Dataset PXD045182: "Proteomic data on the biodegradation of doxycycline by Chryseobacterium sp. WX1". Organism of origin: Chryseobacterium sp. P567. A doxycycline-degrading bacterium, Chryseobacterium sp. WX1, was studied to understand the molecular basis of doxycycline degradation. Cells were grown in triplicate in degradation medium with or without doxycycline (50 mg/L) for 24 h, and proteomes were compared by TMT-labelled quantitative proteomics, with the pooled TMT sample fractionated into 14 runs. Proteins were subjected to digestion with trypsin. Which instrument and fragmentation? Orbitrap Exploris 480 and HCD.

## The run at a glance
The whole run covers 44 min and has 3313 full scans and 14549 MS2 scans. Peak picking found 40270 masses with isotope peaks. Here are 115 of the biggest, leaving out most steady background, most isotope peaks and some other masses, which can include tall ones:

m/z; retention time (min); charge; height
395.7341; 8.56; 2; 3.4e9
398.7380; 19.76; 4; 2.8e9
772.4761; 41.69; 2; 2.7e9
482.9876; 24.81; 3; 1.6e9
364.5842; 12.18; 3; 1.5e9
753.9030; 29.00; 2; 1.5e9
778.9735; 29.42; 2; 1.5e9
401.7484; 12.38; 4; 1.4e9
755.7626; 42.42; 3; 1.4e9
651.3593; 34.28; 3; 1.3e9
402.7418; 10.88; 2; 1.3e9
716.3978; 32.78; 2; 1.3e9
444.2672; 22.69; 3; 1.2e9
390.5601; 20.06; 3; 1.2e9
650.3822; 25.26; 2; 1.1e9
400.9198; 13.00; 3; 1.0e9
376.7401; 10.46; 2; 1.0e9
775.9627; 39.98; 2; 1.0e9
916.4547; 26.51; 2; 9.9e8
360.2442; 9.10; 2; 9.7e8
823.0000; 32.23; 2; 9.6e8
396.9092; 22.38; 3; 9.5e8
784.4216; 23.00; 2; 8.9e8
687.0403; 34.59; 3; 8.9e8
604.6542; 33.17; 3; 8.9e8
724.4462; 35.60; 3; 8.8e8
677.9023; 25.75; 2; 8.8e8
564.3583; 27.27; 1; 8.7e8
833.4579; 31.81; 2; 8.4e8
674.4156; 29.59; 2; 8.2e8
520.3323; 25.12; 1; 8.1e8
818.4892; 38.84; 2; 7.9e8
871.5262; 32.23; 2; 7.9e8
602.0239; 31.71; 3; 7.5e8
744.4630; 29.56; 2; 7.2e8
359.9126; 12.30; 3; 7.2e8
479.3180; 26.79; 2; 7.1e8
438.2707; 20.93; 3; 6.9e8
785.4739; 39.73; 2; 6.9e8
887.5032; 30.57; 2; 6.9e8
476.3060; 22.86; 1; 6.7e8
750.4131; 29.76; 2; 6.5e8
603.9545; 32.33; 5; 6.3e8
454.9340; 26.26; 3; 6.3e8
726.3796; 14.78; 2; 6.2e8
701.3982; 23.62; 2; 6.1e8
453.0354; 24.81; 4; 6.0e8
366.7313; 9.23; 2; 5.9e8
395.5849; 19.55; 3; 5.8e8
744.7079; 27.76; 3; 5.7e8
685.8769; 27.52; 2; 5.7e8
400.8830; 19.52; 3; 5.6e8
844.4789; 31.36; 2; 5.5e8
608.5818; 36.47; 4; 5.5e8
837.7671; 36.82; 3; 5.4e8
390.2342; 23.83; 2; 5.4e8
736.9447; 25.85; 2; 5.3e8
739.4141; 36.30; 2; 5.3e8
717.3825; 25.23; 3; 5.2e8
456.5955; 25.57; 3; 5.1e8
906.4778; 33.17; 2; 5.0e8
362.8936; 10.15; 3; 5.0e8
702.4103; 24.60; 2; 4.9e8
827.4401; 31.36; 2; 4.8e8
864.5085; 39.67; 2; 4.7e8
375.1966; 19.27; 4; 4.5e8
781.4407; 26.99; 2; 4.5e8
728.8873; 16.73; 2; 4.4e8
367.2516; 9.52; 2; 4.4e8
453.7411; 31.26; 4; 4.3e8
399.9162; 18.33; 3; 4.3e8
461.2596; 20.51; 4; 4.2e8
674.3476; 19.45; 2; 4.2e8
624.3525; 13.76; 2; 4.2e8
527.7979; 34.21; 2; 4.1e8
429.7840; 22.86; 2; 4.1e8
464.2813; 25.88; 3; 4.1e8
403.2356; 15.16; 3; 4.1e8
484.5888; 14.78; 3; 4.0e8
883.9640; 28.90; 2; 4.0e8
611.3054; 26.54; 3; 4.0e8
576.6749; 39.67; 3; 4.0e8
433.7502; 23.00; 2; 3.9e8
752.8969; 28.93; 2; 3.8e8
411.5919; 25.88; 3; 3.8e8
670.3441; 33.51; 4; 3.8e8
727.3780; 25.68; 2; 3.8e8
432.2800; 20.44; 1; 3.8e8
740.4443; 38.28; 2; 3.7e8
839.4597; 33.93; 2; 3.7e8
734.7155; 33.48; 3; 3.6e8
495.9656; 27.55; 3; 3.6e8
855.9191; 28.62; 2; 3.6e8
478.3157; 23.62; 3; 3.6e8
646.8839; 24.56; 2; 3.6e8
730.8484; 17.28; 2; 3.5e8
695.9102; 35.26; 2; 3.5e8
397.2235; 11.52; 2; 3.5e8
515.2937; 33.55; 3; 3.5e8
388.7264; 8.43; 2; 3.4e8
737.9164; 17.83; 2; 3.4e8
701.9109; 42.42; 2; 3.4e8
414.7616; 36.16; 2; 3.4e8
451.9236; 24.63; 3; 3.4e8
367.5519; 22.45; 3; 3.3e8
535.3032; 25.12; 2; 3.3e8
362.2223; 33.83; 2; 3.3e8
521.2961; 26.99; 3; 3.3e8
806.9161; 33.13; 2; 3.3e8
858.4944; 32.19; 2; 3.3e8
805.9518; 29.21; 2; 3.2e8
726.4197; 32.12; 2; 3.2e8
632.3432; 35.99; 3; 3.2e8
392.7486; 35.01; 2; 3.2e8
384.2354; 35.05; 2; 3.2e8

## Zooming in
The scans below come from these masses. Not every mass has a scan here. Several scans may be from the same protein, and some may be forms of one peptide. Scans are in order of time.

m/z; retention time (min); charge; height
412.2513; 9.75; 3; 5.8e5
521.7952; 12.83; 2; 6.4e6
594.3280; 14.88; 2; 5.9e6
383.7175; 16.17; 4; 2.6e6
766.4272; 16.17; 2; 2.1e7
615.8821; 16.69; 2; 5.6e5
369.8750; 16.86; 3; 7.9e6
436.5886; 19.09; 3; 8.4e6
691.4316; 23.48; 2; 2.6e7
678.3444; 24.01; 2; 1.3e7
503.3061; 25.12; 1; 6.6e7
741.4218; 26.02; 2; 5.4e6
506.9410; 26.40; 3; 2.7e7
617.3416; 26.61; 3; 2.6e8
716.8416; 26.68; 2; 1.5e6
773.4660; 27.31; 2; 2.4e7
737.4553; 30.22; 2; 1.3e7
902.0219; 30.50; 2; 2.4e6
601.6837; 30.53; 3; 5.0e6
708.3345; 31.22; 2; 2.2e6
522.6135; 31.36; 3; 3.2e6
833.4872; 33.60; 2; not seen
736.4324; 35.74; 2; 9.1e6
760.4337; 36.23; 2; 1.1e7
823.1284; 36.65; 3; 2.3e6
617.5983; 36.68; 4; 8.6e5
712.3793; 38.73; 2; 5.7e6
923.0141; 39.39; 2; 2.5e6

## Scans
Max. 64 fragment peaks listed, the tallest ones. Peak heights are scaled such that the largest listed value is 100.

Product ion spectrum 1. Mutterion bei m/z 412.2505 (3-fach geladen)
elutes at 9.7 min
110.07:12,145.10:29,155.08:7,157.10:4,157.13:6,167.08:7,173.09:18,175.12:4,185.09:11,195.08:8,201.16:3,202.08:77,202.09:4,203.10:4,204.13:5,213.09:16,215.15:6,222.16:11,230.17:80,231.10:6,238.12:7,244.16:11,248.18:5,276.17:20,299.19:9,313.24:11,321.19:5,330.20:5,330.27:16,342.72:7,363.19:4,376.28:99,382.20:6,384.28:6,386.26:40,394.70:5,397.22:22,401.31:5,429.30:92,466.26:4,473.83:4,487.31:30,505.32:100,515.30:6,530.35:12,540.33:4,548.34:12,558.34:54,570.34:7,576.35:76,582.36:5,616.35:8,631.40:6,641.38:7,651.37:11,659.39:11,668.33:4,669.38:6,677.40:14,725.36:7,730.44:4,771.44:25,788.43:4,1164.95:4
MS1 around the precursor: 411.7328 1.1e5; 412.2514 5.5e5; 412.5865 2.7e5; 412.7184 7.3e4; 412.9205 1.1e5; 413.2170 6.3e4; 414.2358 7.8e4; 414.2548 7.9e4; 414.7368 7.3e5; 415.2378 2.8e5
Marked peaks: 376.28 is y1; 505.32 is y2; 576.35 is y3; 677.40 is y4; 582.36 is y6++; 429.30 is b2; 215.15 is b2++; 558.34 is b3; 659.39 is b4; 330.20 is b4++; 730.44 is b5; 487.31 is y2-H2O; 244.16 is y2-H2O++; 788.43 is y5-H2O; 540.33 is b3-H2O; 641.38 is b4-H2O; 321.19 is b4-H2O++; 401.31 is a2; 530.35 is a3; 631.40 is a4; 145.10 is internal TA-CO; 155.08 is internal TA-H2O; 173.09 is internal TA; 203.10 is internal ET-CO; 213.09 is internal ET-H2O; 231.10 is internal ET; 230.17 is cleaved tag
Rank 1: AK[TMT6plex]ETAEK[TMT6plex]
Certainty: firm
Protein: DUF4230 domain-containing protein (EU348_10950, A0A411DMR9, Chryseobacterium indologenes)

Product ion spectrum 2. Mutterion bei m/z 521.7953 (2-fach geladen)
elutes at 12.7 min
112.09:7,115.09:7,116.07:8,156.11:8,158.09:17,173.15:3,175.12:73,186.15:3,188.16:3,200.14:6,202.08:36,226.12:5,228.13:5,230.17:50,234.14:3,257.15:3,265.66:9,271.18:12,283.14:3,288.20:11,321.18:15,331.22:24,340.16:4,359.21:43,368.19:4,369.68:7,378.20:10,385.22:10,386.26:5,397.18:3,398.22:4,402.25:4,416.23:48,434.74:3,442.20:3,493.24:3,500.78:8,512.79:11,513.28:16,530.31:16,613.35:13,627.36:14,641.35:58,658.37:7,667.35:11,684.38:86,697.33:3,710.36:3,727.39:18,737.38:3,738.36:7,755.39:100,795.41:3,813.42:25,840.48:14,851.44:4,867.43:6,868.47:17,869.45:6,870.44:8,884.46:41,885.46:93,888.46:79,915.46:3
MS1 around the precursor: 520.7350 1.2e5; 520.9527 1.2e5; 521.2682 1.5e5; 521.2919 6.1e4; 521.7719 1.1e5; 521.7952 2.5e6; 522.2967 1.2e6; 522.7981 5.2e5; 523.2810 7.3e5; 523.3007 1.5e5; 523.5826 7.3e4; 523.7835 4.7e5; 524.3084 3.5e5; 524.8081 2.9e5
Marked peaks: 175.12 is y1; 288.20 is y2; 402.25 is y3; 627.36 is y5; 684.38 is y6; 359.21 is b1; 416.23 is b2; 513.28 is b3; 641.35 is b4; 755.39 is b5; 868.47 is b6; 158.09 is y1-NH3; 271.18 is y2-NH3; 385.22 is y3-NH3; 667.35 is y6-NH3; 398.22 is b2-H2O; 737.38 is b5-H2O; 738.36 is b5-NH3; 331.22 is a1; 613.35 is a4; 727.39 is a5; 840.48 is a6; 512.79 is p-H2O++; 200.14 is internal NI-CO; 226.12 is internal PQ; 228.13 is internal NI; 283.14 is internal GPQ; 340.16 is internal PQN; 397.18 is internal GPQN; 112.09 is immonium R-NH3; 230.17 is cleaved tag
Rank 1: [TMT6plex]-EGPQNIR
Certainty: firm
Protein: Aminopeptidase P family protein (EU348_03315, A0A411DIP1, Chryseobacterium indologenes)

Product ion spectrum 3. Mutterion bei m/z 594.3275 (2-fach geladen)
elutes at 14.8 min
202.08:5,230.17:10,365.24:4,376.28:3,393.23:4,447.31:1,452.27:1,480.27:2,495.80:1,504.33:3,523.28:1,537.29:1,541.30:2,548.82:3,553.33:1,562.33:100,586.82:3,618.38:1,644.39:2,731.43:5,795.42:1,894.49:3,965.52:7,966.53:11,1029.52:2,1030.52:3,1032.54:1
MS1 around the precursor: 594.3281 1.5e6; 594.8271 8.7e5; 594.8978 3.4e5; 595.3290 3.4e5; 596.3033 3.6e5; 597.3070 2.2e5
Marked peaks: 376.28 is y1; 447.31 is y2; 504.33 is y3; 795.42 is y6; 393.23 is b1; 480.27 is b2; 537.29 is b3; 644.39 is y5-CH4SO; 731.43 is y6-CH4SO; 365.24 is a1; 452.27 is a2; 562.33 is p-CH4SO++; 230.17 is cleaved tag
Rank 1: [TMT6plex]-YSGM[Oxidation]GAK[TMT6plex]
Certainty: good
Protein: PorT family protein (EU348_10865, A0A411DMR1, Chryseobacterium indologenes)

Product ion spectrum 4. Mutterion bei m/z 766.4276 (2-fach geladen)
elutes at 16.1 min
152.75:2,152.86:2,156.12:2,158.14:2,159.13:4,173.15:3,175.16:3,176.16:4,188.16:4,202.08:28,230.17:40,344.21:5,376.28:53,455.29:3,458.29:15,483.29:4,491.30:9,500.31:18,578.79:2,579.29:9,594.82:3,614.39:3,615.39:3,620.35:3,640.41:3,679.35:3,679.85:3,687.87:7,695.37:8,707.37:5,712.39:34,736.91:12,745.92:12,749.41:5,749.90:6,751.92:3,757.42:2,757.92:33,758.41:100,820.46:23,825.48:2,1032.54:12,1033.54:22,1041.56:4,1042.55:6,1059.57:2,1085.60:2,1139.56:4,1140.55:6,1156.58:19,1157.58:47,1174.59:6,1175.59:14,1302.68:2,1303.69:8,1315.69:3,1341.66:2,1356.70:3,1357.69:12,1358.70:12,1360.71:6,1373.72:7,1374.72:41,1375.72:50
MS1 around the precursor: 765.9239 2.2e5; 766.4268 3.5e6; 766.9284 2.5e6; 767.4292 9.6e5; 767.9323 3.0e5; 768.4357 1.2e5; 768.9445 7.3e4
Marked peaks: 376.28 is y1; 491.30 is y2; 620.35 is y3; 707.37 is y4; 820.46 is y5; 1032.54 is y7; 594.82 is y8++; 344.21 is b1; 500.31 is b2; 712.39 is b4; 825.48 is b5; 1041.56 is b7; 1156.58 is b8; 578.79 is b8++; 483.29 is b2-NH3; 695.37 is b4-NH3; 1139.56 is b8-NH3; 757.42 is p-H2O++; 757.92 is p-NH3++; 230.17 is cleaved tag
Rank 1: [TMT6plex]-NRPDLSEDK[TMT6plex]
Certainty: firm
Protein: PorT family protein (EU348_10865, A0A411DMR1, Chryseobacterium indologenes)

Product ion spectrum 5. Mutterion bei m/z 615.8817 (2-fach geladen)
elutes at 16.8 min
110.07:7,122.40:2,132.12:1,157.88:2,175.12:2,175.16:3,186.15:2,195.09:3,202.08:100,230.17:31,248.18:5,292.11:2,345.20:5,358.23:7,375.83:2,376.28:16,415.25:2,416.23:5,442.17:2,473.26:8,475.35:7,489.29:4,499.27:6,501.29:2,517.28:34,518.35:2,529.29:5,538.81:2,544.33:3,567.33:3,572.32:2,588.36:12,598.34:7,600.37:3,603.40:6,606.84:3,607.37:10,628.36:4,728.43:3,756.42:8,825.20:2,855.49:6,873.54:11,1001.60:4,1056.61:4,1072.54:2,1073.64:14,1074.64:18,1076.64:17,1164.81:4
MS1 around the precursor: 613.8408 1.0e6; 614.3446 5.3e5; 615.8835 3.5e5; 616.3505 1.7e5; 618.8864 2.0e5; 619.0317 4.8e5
Marked peaks: 376.28 is y1; 475.35 is y2; 603.40 is y3; 873.54 is y6; 358.23 is b1; 415.25 is b2; 529.29 is b3; 628.36 is b4; 756.42 is b5; 855.49 is b6; 600.37 is a4; 728.43 is a5; 607.37 is p-NH3++; 230.17 is cleaved tag
Rank 1: [TMT6plex]-QGNVQVK[TMT6plex]
Certainty: firm
Protein: PDZ domain-containing protein (EU348_12490, A0A411DNM0, Chryseobacterium indologenes)

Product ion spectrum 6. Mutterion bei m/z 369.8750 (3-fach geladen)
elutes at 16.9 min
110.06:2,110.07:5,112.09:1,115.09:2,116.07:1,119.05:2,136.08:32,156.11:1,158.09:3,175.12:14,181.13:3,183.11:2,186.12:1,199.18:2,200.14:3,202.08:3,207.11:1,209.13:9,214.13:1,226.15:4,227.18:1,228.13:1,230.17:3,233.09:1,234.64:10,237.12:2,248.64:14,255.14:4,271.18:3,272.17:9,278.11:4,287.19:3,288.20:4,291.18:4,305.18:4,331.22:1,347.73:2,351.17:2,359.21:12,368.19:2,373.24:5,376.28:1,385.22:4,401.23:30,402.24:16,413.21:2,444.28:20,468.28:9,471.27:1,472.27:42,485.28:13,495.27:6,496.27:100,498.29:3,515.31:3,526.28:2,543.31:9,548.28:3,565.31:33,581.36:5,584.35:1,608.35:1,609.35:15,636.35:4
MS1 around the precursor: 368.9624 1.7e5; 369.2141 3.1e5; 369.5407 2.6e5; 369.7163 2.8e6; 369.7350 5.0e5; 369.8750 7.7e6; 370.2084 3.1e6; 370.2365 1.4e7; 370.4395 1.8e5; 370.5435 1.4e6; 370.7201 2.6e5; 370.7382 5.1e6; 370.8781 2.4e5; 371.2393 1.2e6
Marked peaks: 175.12 is y1; 288.20 is y2; 402.24 is y3; 565.31 is y4; 636.35 is y5; 287.19 is b1; 401.23 is b2; 472.27 is b3; 543.31 is b4; 158.09 is y1-NH3; 271.18 is y2-NH3; 385.22 is y3-NH3; 548.28 is y4-NH3; 526.28 is b4-NH3; 373.24 is a2; 444.28 is a3; 515.31 is a4; 200.14 is internal NL-CO; 228.13 is internal NL; 278.11 is internal YN; 112.09 is immonium R-NH3; 136.08 is immonium Y; 230.17 is cleaved tag
Rank 1: [TMT6plex]-GNAAYNLR
Certainty: firm
Protein: OmpA family protein (EU348_05920, A0A411DK54, Chryseobacterium indologenes)

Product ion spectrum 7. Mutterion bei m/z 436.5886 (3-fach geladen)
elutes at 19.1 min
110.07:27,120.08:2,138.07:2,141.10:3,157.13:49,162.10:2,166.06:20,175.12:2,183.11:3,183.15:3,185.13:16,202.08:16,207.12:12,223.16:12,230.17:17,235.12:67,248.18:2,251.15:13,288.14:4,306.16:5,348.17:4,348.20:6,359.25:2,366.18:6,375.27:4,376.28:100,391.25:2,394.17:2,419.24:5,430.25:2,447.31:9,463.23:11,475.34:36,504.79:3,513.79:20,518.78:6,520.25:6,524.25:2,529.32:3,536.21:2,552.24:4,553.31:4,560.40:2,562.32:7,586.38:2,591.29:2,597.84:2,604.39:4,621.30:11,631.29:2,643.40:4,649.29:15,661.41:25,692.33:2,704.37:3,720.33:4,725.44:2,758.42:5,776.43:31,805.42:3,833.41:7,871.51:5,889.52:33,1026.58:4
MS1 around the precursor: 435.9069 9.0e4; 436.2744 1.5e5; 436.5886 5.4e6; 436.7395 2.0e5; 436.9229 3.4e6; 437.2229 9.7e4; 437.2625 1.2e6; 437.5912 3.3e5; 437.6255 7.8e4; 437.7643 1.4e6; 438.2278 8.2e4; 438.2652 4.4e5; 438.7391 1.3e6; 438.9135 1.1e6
Marked peaks: 376.28 is y1; 475.34 is y2; 604.39 is y3; 661.41 is y4; 776.43 is y5; 889.52 is y6; 1026.58 is y7; 513.79 is y7++; 562.32 is y8++; 597.84 is y9++; 185.13 is b2; 419.24 is b4; 704.37 is b7; 833.41 is b8; 359.25 is y1-NH3; 586.38 is y3-H2O; 643.40 is y4-H2O; 758.42 is y5-H2O; 871.51 is y6-H2O; 504.79 is y7-H2O++; 553.31 is y8-H2O++; 157.13 is a2; 391.25 is a4; 805.42 is a8; 207.12 is internal PH-CO; 223.16 is internal HL-CO; 235.12 is internal PH; 251.15 is internal HL; 306.16 is internal APH; 348.20 is internal PHL; 366.18 is internal HLD; 463.23 is internal PHLD; 520.25 is internal PHLDG; 649.29 is internal PHLDGE; 110.07 is immonium H; 230.17 is cleaved tag
Rank 1: LAPHLDGEVK[TMT6plex]
Certainty: firm
Protein: Aminopeptidase P family protein (EU348_03315, A0A411DIP1, Chryseobacterium indologenes)

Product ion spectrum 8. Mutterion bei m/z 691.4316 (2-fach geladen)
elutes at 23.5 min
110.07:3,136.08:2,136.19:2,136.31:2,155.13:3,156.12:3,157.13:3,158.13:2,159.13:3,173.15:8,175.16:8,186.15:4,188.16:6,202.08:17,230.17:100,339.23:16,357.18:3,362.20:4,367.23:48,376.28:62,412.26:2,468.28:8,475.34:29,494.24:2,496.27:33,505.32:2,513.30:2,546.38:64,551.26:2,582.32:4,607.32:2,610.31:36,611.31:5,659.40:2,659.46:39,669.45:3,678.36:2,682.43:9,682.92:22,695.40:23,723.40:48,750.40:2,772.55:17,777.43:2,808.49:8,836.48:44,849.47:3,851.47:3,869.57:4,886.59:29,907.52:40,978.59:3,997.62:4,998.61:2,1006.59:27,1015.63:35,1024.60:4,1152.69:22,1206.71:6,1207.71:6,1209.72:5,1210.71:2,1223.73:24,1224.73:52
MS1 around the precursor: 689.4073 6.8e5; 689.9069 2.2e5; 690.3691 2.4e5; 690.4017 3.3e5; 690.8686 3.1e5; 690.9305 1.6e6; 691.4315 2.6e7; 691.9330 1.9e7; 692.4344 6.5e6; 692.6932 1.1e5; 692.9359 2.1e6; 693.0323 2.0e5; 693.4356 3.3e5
Marked peaks: 376.28 is y1; 475.34 is y2; 546.38 is y3; 659.46 is y4; 772.55 is y5; 886.59 is y6; 1015.63 is y7; 367.23 is b1; 496.27 is b2; 610.31 is b3; 723.40 is b4; 362.20 is b4++; 836.48 is b5; 907.52 is b6; 1006.59 is b7; 869.57 is y6-NH3; 997.62 is y7-H2O; 998.61 is y7-NH3; 339.23 is a1; 468.28 is a2; 582.32 is a3; 695.40 is a4; 808.49 is a5; 978.59 is a7; 682.43 is p-H2O++; 682.92 is p-NH3++; 357.18 is internal ENL; 412.26 is internal NLIA; 110.07 is immonium H; 230.17 is cleaved tag
Rank 1: [TMT6plex]-HENLIAVK[TMT6plex]
Certainty: firm
Protein: Aminopeptidase P family protein (EU348_03315, A0A411DIP1, Chryseobacterium indologenes)

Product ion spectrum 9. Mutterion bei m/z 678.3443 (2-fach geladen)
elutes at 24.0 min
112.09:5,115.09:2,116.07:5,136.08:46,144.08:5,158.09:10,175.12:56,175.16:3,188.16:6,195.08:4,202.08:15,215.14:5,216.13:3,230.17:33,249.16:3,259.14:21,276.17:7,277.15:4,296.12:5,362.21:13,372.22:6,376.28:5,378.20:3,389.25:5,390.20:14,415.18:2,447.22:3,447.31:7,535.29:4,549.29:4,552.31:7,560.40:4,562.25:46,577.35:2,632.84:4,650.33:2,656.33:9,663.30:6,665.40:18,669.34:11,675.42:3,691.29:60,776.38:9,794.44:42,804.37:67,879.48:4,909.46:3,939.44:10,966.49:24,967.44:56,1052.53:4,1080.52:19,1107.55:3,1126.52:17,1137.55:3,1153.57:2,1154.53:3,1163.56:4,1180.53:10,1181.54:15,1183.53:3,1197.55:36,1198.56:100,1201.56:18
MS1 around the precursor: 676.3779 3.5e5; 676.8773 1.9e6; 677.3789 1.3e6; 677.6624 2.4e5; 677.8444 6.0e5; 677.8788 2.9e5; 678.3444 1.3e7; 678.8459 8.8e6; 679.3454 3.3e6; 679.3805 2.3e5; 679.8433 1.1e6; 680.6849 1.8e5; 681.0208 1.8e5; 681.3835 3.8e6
Marked peaks: 175.12 is y1; 276.17 is y2; 389.25 is y3; 552.31 is y4; 665.40 is y5; 794.44 is y6; 909.46 is y7; 966.49 is y8; 390.20 is b1; 447.22 is b2; 562.25 is b3; 691.29 is b4; 804.37 is b5; 967.44 is b6; 1080.52 is b7; 158.09 is y1-NH3; 259.14 is y2-NH3; 372.22 is y3-NH3; 535.29 is y4-NH3; 1163.56 is b8-H2O; 362.21 is a1; 663.30 is a4; 776.38 is a5; 939.44 is a6; 1052.53 is a7; 669.34 is p-H2O++; 215.14 is internal LT; 249.16 is internal IY-CO; 277.15 is internal IY; 378.20 is internal YLT; 415.18 is internal GDEI; 112.09 is immonium R-NH3; 136.08 is immonium Y; 230.17 is cleaved tag
Rank 1: [TMT6plex]-C[Carbamidomethyl]GDEIYLTR
Certainty: firm
Protein: NUDIX domain-containing protein (EU348_13085, A0A411DNW2, Chryseobacterium indologenes)

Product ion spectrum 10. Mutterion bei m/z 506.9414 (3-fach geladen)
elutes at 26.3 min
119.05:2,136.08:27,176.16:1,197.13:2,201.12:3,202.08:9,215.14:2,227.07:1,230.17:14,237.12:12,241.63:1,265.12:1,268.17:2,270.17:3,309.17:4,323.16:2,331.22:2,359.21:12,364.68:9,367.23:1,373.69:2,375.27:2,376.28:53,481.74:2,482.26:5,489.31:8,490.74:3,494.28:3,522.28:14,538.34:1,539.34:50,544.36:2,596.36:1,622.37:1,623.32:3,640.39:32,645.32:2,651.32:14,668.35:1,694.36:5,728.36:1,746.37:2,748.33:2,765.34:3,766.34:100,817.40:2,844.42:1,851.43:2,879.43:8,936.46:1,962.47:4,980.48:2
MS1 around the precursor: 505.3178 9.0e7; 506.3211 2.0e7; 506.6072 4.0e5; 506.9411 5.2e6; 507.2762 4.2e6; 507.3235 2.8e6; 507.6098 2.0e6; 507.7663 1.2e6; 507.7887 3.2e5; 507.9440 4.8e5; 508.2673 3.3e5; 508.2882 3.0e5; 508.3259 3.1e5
Marked peaks: 376.28 is y1; 539.34 is y2; 270.17 is y2++; 640.39 is y3; 359.21 is b1; 522.28 is b2; 651.32 is b3; 766.34 is b4; 879.43 is b5; 980.48 is b6; 622.37 is y3-H2O; 748.33 is b4-H2O; 962.47 is b6-H2O; 331.22 is a1; 494.28 is a2; 623.32 is a3; 851.43 is a5; 197.13 is internal IT-H2O; 215.14 is internal IT; 237.12 is internal TY-CO; 265.12 is internal TY; 136.08 is immonium Y; 230.17 is cleaved tag
Rank 1: [TMT6plex]-EYEDITYK[TMT6plex]
Certainty: firm
Protein: 1,4-dihydroxy-2-naphthoyl-CoA synthase (menB, A0A411DN19, Chryseobacterium indologenes)

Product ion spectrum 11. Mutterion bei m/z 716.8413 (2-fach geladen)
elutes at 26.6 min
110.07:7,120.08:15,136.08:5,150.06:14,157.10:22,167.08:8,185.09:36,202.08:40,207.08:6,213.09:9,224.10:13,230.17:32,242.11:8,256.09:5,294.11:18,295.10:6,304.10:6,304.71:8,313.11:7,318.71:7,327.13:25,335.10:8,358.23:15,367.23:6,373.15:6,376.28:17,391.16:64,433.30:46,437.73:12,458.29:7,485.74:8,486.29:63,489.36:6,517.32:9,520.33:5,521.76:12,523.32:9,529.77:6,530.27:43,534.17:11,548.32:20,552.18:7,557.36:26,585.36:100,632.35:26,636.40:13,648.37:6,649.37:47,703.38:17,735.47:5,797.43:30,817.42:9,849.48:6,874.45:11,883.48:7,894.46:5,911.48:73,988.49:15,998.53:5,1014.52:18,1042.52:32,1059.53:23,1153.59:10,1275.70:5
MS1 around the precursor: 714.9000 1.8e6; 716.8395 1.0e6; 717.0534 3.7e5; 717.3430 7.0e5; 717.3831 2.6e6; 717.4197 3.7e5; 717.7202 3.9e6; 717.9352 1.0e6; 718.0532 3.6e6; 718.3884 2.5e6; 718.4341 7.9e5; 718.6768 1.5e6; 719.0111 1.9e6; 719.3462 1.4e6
Marked peaks: 150.06 is y1; 207.08 is y2; 294.11 is y3; 391.16 is y4; 358.23 is b1; 486.29 is b2; 585.36 is b3; 797.43 is b5; 911.48 is b6; 1042.52 is b7; 373.15 is y4-H2O; 894.46 is b6-NH3; 458.29 is a2; 557.36 is a3; 883.48 is a6; 1014.52 is a7; 224.10 is internal PSG-H2O; 242.11 is internal PSG; 327.13 is internal PDN; 230.17 is cleaved tag
Rank 1: [TMT6plex]-QQVPDNMPSGM
Certainty: firm
Protein: PDZ domain-containing protein (EU348_12490, A0A411DNM0, Chryseobacterium indologenes)

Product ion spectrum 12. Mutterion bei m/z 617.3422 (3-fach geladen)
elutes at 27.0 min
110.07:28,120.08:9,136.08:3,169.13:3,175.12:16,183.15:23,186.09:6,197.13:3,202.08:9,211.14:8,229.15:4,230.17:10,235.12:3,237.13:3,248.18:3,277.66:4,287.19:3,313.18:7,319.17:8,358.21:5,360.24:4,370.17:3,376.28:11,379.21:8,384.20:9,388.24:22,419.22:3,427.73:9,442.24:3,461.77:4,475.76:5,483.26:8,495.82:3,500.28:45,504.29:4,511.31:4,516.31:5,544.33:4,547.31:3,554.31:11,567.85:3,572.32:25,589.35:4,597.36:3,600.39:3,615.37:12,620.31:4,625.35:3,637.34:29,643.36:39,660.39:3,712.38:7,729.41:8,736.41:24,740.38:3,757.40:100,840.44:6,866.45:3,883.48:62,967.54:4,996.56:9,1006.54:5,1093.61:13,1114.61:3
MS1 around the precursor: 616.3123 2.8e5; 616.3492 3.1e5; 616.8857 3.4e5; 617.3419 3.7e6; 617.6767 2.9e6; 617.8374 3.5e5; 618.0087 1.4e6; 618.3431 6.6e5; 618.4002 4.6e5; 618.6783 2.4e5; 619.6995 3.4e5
Marked peaks: 175.12 is y1; 500.28 is y4; 637.34 is y5; 319.17 is y5++; 736.41 is y6; 883.48 is y7; 442.24 is y7++; 996.56 is y8; 1093.61 is y9; 547.31 is y9++; 287.19 is b1; 388.24 is b2; 572.32 is b4; 643.36 is b5; 757.40 is b6; 967.54 is b8; 1114.61 is b9; 483.26 is y4-NH3; 620.31 is y5-NH3; 866.45 is y7-NH3; 554.31 is b4-H2O; 625.35 is b5-H2O; 740.38 is b6-NH3; 360.24 is a2; 544.33 is a4; 615.37 is a5; 729.41 is a6; 169.13 is internal PV-CO; 183.15 is internal PI-CO; 186.09 is internal AN; 197.13 is internal PV; 211.14 is internal PI; 235.12 is internal HP; 237.13 is internal VH; 358.21 is internal PIF; 370.17 is internal PSAN; 384.20 is internal FVH; 110.07 is immonium H; 120.08 is immonium F; 230.17 is cleaved tag
Rank 1: [TMT6plex]-GTPSANPIFVHPVER
Certainty: firm
Protein: Aminopeptidase P family protein (EU348_03315, A0A411DIP1, Chryseobacterium indologenes)

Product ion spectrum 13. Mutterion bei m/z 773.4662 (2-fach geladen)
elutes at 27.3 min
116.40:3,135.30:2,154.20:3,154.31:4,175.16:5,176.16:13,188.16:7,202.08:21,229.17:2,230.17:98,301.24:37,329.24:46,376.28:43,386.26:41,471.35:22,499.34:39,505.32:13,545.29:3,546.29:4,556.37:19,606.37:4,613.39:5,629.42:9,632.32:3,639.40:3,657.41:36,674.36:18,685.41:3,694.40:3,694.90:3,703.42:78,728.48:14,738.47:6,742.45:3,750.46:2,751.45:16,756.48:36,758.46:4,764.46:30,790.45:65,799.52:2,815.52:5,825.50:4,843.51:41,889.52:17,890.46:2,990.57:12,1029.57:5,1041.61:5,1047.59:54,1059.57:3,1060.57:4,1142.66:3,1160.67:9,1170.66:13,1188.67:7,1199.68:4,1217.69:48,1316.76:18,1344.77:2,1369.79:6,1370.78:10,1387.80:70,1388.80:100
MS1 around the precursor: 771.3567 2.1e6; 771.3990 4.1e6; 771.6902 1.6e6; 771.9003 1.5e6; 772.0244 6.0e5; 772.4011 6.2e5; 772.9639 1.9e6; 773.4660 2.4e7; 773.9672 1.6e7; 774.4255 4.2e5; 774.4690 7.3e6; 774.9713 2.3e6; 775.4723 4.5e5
Marked peaks: 376.28 is y1; 505.32 is y2; 606.37 is y3; 703.42 is y4; 790.45 is y5; 889.52 is y6; 990.57 is y7; 1047.59 is y8; 1160.67 is y9; 1217.69 is y10; 329.24 is b1; 386.26 is b2; 499.34 is b3; 556.37 is b4; 657.41 is b5; 756.48 is b6; 843.51 is b7; 1041.61 is b9; 1170.66 is b10; 685.41 is y4-H2O; 1029.57 is y8-H2O; 1142.66 is y9-H2O; 1199.68 is y10-H2O; 639.40 is b5-H2O; 738.47 is b6-H2O; 825.50 is b7-H2O; 301.24 is a1; 471.35 is a3; 629.42 is a5; 728.48 is a6; 815.52 is a7; 764.46 is p-H2O++; 230.17 is cleaved tag
Rank 1: [TMT6plex]-VGIGTVSPTEK[TMT6plex]
Certainty: firm
Protein: C1q domain-containing protein (EU348_10110, A0A411DMK5, Chryseobacterium indologenes)

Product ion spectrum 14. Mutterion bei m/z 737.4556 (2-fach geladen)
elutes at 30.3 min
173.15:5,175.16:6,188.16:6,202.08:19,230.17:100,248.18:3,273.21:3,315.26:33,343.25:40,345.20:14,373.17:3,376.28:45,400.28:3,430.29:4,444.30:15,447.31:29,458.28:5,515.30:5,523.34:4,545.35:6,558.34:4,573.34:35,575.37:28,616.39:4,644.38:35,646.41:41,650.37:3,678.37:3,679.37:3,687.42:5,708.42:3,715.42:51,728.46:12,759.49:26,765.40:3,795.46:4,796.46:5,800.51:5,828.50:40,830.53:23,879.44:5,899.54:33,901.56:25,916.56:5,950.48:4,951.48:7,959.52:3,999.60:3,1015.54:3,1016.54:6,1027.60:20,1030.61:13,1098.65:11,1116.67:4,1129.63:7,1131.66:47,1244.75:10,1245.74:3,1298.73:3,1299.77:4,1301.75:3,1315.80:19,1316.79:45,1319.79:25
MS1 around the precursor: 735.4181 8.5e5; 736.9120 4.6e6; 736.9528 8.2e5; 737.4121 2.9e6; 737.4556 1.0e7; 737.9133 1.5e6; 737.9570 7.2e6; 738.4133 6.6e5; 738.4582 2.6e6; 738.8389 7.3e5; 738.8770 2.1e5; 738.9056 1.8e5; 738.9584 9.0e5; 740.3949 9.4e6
Marked peaks: 376.28 is y1; 447.31 is y2; 575.37 is y3; 646.41 is y4; 759.49 is y5; 830.53 is y6; 901.56 is y7; 1030.61 is y8; 1131.66 is y9; 343.25 is b1; 444.30 is b2; 573.34 is b3; 644.38 is b4; 715.42 is b5; 828.50 is b6; 899.54 is b7; 1027.60 is b8; 430.29 is y2-NH3; 558.34 is y3-NH3; 315.26 is a1; 545.35 is a3; 616.39 is a4; 687.42 is a5; 800.51 is a6; 999.60 is a8; 373.17 is internal TEAA; 230.17 is cleaved tag
Rank 1: [TMT6plex]-ITEAALAQAK[TMT6plex]
Certainty: firm
Protein: DNA repair protein RecN (EG352_14035, A0AAD0Z149, Chryseobacterium indologenes)

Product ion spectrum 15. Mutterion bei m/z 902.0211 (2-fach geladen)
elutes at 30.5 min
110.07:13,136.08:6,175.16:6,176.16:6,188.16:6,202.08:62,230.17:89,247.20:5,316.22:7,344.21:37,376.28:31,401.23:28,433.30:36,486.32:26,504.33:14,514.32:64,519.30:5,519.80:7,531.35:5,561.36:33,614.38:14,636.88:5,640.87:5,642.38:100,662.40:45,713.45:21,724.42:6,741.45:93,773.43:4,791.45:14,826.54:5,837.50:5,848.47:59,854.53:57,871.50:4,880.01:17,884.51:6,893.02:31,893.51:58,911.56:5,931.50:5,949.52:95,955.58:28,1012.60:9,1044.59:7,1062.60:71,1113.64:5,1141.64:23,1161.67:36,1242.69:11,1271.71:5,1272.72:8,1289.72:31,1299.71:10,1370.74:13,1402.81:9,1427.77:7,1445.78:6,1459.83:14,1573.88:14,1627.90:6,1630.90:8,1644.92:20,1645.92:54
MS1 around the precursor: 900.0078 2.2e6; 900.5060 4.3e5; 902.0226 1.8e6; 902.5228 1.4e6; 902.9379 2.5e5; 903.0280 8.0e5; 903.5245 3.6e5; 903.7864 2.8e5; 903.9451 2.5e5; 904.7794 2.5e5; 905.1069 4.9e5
Marked peaks: 376.28 is y1; 433.30 is y2; 504.33 is y3; 561.36 is y4; 662.40 is y5; 791.45 is y6; 848.47 is y7; 949.52 is y8; 1062.60 is y9; 1161.67 is y10; 1289.72 is y11; 1402.81 is y12; 1459.83 is y13; 344.21 is b1; 401.23 is b2; 514.32 is b3; 642.38 is b4; 741.45 is b5; 854.53 is b6; 955.58 is b7; 1012.60 is b8; 1141.64 is b9; 1242.69 is b10; 1299.71 is b11; 1370.74 is b12; 1427.77 is b13; 773.43 is y6-H2O; 931.50 is y8-H2O; 1044.59 is y9-H2O; 1271.71 is y11-H2O; 724.42 is b5-NH3; 837.50 is b6-NH3; 316.22 is a1; 486.32 is a3; 614.38 is a4; 713.45 is a5; 826.54 is a6; 1113.64 is a9; 893.02 is p-H2O++; 893.51 is p-NH3++; 230.17 is cleaved tag
Rank 1: [TMT6plex]-NGLQVITGETGAGK[TMT6plex]
Certainty: firm
Protein: DNA repair protein RecN (EG352_14035, A0AAD0Z149, Chryseobacterium indologenes)

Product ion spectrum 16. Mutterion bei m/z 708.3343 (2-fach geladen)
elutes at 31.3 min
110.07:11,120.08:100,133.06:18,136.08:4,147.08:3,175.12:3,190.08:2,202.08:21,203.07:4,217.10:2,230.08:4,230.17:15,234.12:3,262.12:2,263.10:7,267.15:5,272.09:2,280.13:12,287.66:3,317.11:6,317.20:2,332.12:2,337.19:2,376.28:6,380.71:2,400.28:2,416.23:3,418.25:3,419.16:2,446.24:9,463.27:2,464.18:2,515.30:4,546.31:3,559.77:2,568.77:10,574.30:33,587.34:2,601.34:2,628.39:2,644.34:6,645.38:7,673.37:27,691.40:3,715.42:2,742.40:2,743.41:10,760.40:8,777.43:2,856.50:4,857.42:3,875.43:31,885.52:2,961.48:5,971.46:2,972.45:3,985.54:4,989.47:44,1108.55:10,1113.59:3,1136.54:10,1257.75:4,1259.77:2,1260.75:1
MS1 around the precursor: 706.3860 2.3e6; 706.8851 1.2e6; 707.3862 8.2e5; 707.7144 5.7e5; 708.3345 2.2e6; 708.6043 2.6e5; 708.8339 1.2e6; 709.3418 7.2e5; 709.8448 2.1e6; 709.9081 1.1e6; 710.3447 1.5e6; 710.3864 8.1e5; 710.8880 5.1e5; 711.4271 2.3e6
Marked peaks: 133.06 is y1; 280.13 is y2; 317.20 is b1; 446.24 is b2; 574.30 is b3; 673.37 is b4; 760.40 is b5; 875.43 is b6; 989.47 is b7; 1136.54 is b8; 262.12 is y2-H2O; 263.10 is y2-NH3; 742.40 is b5-H2O; 857.42 is b6-H2O; 971.46 is b7-H2O; 972.45 is b7-NH3; 418.25 is a2; 546.31 is a3; 645.38 is a4; 961.48 is a7; 1108.55 is a8; 203.07 is internal SD; 230.08 is internal DN; 317.11 is internal SDN; 464.18 is internal SDNF; 120.08 is immonium F; 230.17 is cleaved tag
Rank 1: [TMT6plex]-SEQVSDNFFN
Certainty: firm
Protein: OmpA family protein (EU348_05920, A0A411DK54, Chryseobacterium indologenes)

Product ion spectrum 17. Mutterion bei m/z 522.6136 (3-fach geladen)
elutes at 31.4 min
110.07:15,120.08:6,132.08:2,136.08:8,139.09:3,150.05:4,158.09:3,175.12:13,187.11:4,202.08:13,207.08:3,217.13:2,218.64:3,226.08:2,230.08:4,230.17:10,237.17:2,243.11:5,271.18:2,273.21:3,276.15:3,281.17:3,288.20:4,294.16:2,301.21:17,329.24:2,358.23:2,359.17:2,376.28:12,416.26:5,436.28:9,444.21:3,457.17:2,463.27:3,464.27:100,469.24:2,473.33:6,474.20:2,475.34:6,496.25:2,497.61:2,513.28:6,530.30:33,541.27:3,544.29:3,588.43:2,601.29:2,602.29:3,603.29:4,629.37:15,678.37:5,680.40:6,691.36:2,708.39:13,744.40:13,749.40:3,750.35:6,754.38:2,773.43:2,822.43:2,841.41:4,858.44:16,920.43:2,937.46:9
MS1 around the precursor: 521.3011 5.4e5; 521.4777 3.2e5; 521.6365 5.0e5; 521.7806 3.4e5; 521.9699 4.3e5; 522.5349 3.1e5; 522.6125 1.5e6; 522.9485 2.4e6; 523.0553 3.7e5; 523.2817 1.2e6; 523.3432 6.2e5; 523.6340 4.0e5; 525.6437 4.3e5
Marked peaks: 175.12 is y1; 288.20 is y2; 416.26 is y3; 530.30 is y4; 629.37 is y5; 744.40 is y6; 858.44 is y7; 301.21 is b1; 464.27 is b2; 708.39 is b4; 822.43 is b5; 937.46 is b6; 158.09 is y1-NH3; 271.18 is y2-NH3; 513.28 is y4-NH3; 841.41 is y7-NH3; 920.43 is b6-NH3; 273.21 is a1; 436.28 is a2; 680.40 is a4; 230.08 is internal ND; 243.11 is internal NQ; 359.17 is internal PFN; 474.20 is internal PFND; 120.08 is immonium F; 136.08 is immonium Y; 230.17 is cleaved tag
Rank 1: [TMT6plex]-AYPFNDVNQLR
Certainty: firm
Protein: GNAT family N-acetyltransferase (EU348_21640, A0A411DTC1, Chryseobacterium indologenes)

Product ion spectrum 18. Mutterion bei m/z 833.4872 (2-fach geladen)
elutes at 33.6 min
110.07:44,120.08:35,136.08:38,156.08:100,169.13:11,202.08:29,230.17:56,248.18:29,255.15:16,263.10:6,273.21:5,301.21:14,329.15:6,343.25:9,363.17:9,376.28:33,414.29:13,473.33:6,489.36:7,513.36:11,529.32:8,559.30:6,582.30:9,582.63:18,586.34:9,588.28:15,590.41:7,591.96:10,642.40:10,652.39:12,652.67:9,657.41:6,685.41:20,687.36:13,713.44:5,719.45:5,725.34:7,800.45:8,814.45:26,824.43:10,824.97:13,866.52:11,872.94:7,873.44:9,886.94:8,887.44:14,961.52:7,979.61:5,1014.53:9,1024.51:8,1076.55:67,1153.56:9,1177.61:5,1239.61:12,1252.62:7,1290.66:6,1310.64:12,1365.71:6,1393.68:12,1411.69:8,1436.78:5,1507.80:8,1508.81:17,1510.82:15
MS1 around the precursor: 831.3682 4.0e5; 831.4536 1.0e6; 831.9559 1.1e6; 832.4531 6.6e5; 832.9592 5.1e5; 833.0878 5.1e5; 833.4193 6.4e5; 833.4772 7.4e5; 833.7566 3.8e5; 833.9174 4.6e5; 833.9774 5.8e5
Marked peaks: 376.28 is y1; 489.36 is y2; 590.41 is y3; 719.45 is y4; 866.52 is y5; 979.61 is y6; 559.30 is b3; 687.36 is b4; 800.45 is b5; 1076.55 is b7; 1177.61 is b8; 824.97 is p-NH3++; 120.08 is immonium F; 230.17 is cleaved tag
Rank 1: [TMT6plex]-SNQQIFETLK[TMT6plex]
Certainty: good
Protein: Aminopeptidase P family protein (EU348_03315, A0A411DIP1, Chryseobacterium indologenes)

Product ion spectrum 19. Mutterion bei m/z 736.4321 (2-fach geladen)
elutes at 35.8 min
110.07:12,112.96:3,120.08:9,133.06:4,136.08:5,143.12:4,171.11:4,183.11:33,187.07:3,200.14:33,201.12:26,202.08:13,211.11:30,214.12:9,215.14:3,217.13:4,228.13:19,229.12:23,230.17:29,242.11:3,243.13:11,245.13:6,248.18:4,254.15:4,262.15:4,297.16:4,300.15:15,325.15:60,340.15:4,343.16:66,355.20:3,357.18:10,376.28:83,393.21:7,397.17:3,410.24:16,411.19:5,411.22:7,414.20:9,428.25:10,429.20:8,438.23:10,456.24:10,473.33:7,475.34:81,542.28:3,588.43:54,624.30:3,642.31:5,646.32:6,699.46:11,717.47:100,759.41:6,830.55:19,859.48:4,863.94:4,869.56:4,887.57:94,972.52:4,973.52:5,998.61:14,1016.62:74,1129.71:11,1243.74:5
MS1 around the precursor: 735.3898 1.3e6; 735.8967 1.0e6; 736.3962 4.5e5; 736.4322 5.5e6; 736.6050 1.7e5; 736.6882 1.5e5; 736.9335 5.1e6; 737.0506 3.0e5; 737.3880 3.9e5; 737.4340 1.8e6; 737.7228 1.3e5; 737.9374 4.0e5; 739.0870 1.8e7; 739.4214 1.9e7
Marked peaks: 376.28 is y1; 475.34 is y2; 588.43 is y3; 717.47 is y4; 830.55 is y5; 887.57 is y6; 1016.62 is y7; 1129.71 is y8; 1243.74 is y9; 229.12 is b2; 343.16 is b3; 456.24 is b4; 642.31 is b6; 699.46 is y4-H2O; 869.56 is y6-H2O; 998.61 is y7-H2O; 211.11 is b2-H2O; 325.15 is b3-H2O; 438.23 is b4-H2O; 624.30 is b6-H2O; 201.12 is a2; 428.25 is a4; 143.12 is internal GI-CO; 171.11 is internal GI; 187.07 is internal EG; 200.14 is internal NI-CO; 214.12 is internal VN; 215.14 is internal IE-CO; 228.13 is internal NI; 243.13 is internal IE; 300.15 is internal IEG; 357.18 is internal NIE; 414.20 is internal NIEG; 429.20 is internal EGIE; 230.17 is cleaved tag
Rank 1: EVNIEGIEIVK[TMT6plex]
Certainty: firm
Protein: Sugar kinase (EU348_16525, A0A411DQR2, Chryseobacterium indologenes)

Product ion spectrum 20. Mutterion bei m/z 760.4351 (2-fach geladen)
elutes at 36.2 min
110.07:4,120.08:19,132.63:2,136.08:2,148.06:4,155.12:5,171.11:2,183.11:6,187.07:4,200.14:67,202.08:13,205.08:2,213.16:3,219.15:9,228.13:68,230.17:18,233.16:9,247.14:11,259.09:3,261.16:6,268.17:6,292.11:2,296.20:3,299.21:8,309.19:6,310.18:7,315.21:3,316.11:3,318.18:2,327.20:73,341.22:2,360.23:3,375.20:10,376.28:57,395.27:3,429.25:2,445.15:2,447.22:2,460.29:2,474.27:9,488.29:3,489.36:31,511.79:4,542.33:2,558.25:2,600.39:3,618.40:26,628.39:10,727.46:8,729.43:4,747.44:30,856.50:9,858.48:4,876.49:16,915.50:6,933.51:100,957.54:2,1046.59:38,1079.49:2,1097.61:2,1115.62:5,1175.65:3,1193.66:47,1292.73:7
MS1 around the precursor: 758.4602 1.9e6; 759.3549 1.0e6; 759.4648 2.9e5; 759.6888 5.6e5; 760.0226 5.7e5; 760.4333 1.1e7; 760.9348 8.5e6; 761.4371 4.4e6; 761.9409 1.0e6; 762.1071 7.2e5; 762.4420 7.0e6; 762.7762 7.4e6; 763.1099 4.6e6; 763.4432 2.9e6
Marked peaks: 376.28 is y1; 489.36 is y2; 618.40 is y3; 747.44 is y4; 876.49 is y5; 933.51 is y6; 1046.59 is y7; 1193.66 is y8; 1292.73 is y9; 228.13 is b2; 327.20 is b3; 474.27 is b4; 600.39 is y3-H2O; 729.43 is y4-H2O; 858.48 is y5-H2O; 915.50 is y6-H2O; 1175.65 is y8-H2O; 309.19 is b3-H2O; 310.18 is b3-NH3; 200.14 is a2; 299.21 is a3; 171.11 is internal LG; 187.07 is internal GE; 213.16 is internal LV; 219.15 is internal VF-CO; 233.16 is internal FL-CO; 247.14 is internal VF; 259.09 is internal EE; 261.16 is internal FL; 316.11 is internal GEE; 318.18 is internal FLG; 360.23 is internal LVF; 445.15 is internal GEEE; 447.22 is internal FLGE; 120.08 is immonium F; 230.17 is cleaved tag
Rank 1: NLVFLGEEEIK[TMT6plex]
Certainty: firm
Protein: Histidine--tRNA ligase (EU348_15920, A0A411DQF3, Chryseobacterium indologenes)

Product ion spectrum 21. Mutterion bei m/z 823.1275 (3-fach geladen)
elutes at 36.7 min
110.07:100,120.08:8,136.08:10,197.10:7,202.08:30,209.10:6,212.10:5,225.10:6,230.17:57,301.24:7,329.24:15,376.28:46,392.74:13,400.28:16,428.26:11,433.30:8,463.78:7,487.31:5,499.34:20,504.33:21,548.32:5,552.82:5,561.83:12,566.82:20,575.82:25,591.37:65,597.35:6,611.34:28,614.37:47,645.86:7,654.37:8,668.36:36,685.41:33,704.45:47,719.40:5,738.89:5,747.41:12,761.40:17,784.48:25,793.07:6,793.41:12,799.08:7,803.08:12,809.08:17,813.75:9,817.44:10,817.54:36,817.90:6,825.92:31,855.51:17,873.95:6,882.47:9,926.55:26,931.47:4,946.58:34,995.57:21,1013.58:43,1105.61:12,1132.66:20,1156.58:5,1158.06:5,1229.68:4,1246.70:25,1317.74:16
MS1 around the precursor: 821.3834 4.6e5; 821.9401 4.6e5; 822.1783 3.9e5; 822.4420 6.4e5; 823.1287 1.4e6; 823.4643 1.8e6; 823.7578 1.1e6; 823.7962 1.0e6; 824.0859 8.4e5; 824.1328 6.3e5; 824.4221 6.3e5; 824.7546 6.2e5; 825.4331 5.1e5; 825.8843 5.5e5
Marked peaks: 376.28 is y1; 504.33 is y2; 591.37 is y3; 704.45 is y4; 817.54 is y5; 946.58 is y6; 1132.66 is y7; 1246.70 is y8; 1317.74 is y9; 329.24 is b1; 400.28 is b2; 499.34 is b3; 614.37 is b4; 685.41 is b5; 784.48 is b6; 855.51 is b7; 926.55 is b8; 1013.58 is b9; 575.82 is b10++; 611.34 is b11++; 668.36 is b12++; 761.40 is b13++; 825.92 is b14++; 882.47 is b15++; 487.31 is y2-NH3; 1229.68 is y8-NH3; 597.35 is b4-NH3; 995.57 is b9-H2O; 566.82 is b10-H2O++; 873.95 is b15-NH3++; 301.24 is a1; 197.10 is internal SH-CO; 209.10 is internal HA; 225.10 is internal SH; 110.07 is immonium H; 230.17 is cleaved tag
Rank 1: [TMT6plex]-VAVN[Deamidated]AVAASHANWELLSQK[TMT6plex]
Certainty: firm
Protein: Aminopeptidase P family protein (EU348_03315, A0A411DIP1, Chryseobacterium indologenes)

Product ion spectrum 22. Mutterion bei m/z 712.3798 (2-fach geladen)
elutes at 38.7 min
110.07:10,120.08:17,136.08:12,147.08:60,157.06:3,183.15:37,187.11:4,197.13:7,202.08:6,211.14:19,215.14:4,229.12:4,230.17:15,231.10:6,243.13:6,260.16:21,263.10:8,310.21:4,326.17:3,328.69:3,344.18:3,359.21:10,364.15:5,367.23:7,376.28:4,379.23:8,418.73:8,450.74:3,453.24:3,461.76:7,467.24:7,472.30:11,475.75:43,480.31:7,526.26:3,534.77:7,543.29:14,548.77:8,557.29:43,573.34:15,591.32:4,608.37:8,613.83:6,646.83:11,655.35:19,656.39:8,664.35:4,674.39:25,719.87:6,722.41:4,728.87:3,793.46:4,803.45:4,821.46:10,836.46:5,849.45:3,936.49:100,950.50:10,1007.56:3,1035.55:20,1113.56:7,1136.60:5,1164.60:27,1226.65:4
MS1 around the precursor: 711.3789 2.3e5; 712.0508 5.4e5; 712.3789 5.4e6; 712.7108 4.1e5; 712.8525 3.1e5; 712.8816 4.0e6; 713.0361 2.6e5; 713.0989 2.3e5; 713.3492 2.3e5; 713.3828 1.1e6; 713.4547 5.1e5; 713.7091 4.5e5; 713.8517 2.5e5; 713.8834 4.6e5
Marked peaks: 147.08 is y1; 260.16 is y2; 359.21 is b1; 472.30 is b2; 573.34 is b3; 674.39 is b4; 821.46 is b5; 936.49 is b6; 1035.55 is b7; 1164.60 is b8; 243.13 is y2-NH3; 803.45 is b5-H2O; 793.46 is a5; 1007.56 is a7; 1136.60 is a8; 197.13 is internal LT-H2O; 215.14 is internal LT; 229.12 is internal VE; 263.10 is internal FD; 364.15 is internal TFD; 120.08 is immonium F; 230.17 is cleaved tag
Rank 1: [TMT6plex]-ELTTFDVELQ
Certainty: firm
Protein: Sugar kinase (EU348_16525, A0A411DQR2, Chryseobacterium indologenes)

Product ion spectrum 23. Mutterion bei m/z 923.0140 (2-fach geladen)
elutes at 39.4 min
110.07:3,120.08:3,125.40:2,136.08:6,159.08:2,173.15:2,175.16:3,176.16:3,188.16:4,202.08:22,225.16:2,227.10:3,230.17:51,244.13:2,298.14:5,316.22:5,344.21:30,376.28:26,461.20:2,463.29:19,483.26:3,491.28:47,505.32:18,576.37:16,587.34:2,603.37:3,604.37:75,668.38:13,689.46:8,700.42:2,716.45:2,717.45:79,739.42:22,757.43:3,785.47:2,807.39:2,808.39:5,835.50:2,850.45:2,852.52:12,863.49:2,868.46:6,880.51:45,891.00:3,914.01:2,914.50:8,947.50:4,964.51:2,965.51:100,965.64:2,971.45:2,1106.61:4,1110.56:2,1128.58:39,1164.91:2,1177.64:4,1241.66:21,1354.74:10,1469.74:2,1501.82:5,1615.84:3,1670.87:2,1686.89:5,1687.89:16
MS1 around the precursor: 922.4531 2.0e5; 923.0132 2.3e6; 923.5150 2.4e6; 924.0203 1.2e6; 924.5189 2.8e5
Marked peaks: none
Rank 1: no peptide assigned

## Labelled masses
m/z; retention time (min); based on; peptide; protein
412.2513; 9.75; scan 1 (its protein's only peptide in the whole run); AK[TMT6plex]ETAEK[TMT6plex]; DUF4230 domain-containing protein (A0A411DMR9) (rests on one peptide)
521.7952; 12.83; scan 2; [TMT6plex]-EGPQNIR; Aminopeptidase P family protein (A0A411DIP1)
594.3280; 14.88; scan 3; [TMT6plex]-YSGM[Oxidation]GAK[TMT6plex]; PorT family protein (A0A411DMR1)
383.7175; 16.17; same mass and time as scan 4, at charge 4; [TMT6plex]-NRPDLSEDK[TMT6plex]; PorT family protein (A0A411DMR1)
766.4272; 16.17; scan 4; [TMT6plex]-NRPDLSEDK[TMT6plex]; PorT family protein (A0A411DMR1)
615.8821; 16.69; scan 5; [TMT6plex]-QGNVQVK[TMT6plex]; PDZ domain-containing protein (A0A411DNM0)
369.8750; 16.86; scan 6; [TMT6plex]-GNAAYNLR; OmpA family protein (A0A411DK54)
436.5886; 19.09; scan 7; LAPHLDGEVK[TMT6plex]; Aminopeptidase P family protein (A0A411DIP1)
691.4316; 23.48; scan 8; [TMT6plex]-HENLIAVK[TMT6plex]; Aminopeptidase P family protein (A0A411DIP1)
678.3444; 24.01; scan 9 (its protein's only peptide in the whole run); [TMT6plex]-C[Carbamidomethyl]GDEIYLTR; NUDIX domain-containing protein (A0A411DNW2) (rests on one peptide)
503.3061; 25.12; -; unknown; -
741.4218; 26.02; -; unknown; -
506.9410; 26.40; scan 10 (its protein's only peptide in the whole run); [TMT6plex]-EYEDITYK[TMT6plex]; menB (rests on one peptide)
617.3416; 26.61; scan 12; [TMT6plex]-GTPSANPIFVHPVER; Aminopeptidase P family protein (A0A411DIP1)
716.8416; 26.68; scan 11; [TMT6plex]-QQVPDNMPSGM; PDZ domain-containing protein (A0A411DNM0)
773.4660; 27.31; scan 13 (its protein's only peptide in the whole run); [TMT6plex]-VGIGTVSPTEK[TMT6plex]; C1q domain-containing protein (A0A411DMK5) (rests on one peptide)
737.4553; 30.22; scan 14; [TMT6plex]-ITEAALAQAK[TMT6plex]; DNA repair protein RecN (A0AAD0Z149)
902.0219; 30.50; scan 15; [TMT6plex]-NGLQVITGETGAGK[TMT6plex]; DNA repair protein RecN (A0AAD0Z149)
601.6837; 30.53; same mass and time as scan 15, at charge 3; [TMT6plex]-NGLQVITGETGAGK[TMT6plex]; DNA repair protein RecN (A0AAD0Z149)
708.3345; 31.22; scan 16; [TMT6plex]-SEQVSDNFFN; OmpA family protein (A0A411DK54)
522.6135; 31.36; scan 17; [TMT6plex]-AYPFNDVNQLR; GNAT family N-acetyltransferase (A0A411DTC1)
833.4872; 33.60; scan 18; [TMT6plex]-SNQQIFETLK[TMT6plex]; Aminopeptidase P family protein (A0A411DIP1)
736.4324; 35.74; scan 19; EVNIEGIEIVK[TMT6plex]; Sugar kinase (A0A411DQR2)
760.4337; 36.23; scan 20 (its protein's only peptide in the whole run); NLVFLGEEEIK[TMT6plex]; Histidine--tRNA ligase (A0A411DQF3) (rests on one peptide)
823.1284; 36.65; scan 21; [TMT6plex]-VAVN[Deamidated]AVAASHANWELLSQK[TMT6plex]; Aminopeptidase P family protein (A0A411DIP1)
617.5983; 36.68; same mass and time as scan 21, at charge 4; [TMT6plex]-VAVN[Deamidated]AVAASHANWELLSQK[TMT6plex]; Aminopeptidase P family protein (A0A411DIP1)
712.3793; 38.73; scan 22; [TMT6plex]-ELTTFDVELQ; Sugar kinase (A0A411DQR2)
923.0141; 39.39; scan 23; unknown; -

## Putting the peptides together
- Scans 2, 7, 8, 12, 18 and 21: 6 peptides of Aminopeptidase P family protein (EU348_03315, A0A411DIP1, Chryseobacterium indologenes). These scans cover residues 110-128, 150-164, 272-281, 477-483, 513-520 and 570-579 of its 589 residues.
- Scans 3 and 4: 2 peptides of PorT family protein (EU348_10865, A0A411DMR1, Chryseobacterium indologenes). These scans cover residues 77-83 and 175-183 of its 197 residues.
- Scans 5 and 11: 2 peptides of PDZ domain-containing protein (EU348_12490, A0A411DNM0, Chryseobacterium indologenes). These scans cover residues 111-121 and 486-492 of its 508 residues.
- Scans 6 and 16: 2 peptides of OmpA family protein (EU348_05920, A0A411DK54, Chryseobacterium indologenes). These scans cover residues 243-252 and 414-421 of its 508 residues.
- Scans 14 and 15: 2 peptides of DNA repair protein RecN (EG352_14035, A0AAD0Z149, Chryseobacterium indologenes). These scans cover residues 22-35 and 536-545 of its 549 residues.
- Scans 19 and 22: 2 peptides of Sugar kinase (EU348_16525, A0A411DQR2, Chryseobacterium indologenes). These scans cover residues 65-75 and 298-307 of its 307 residues.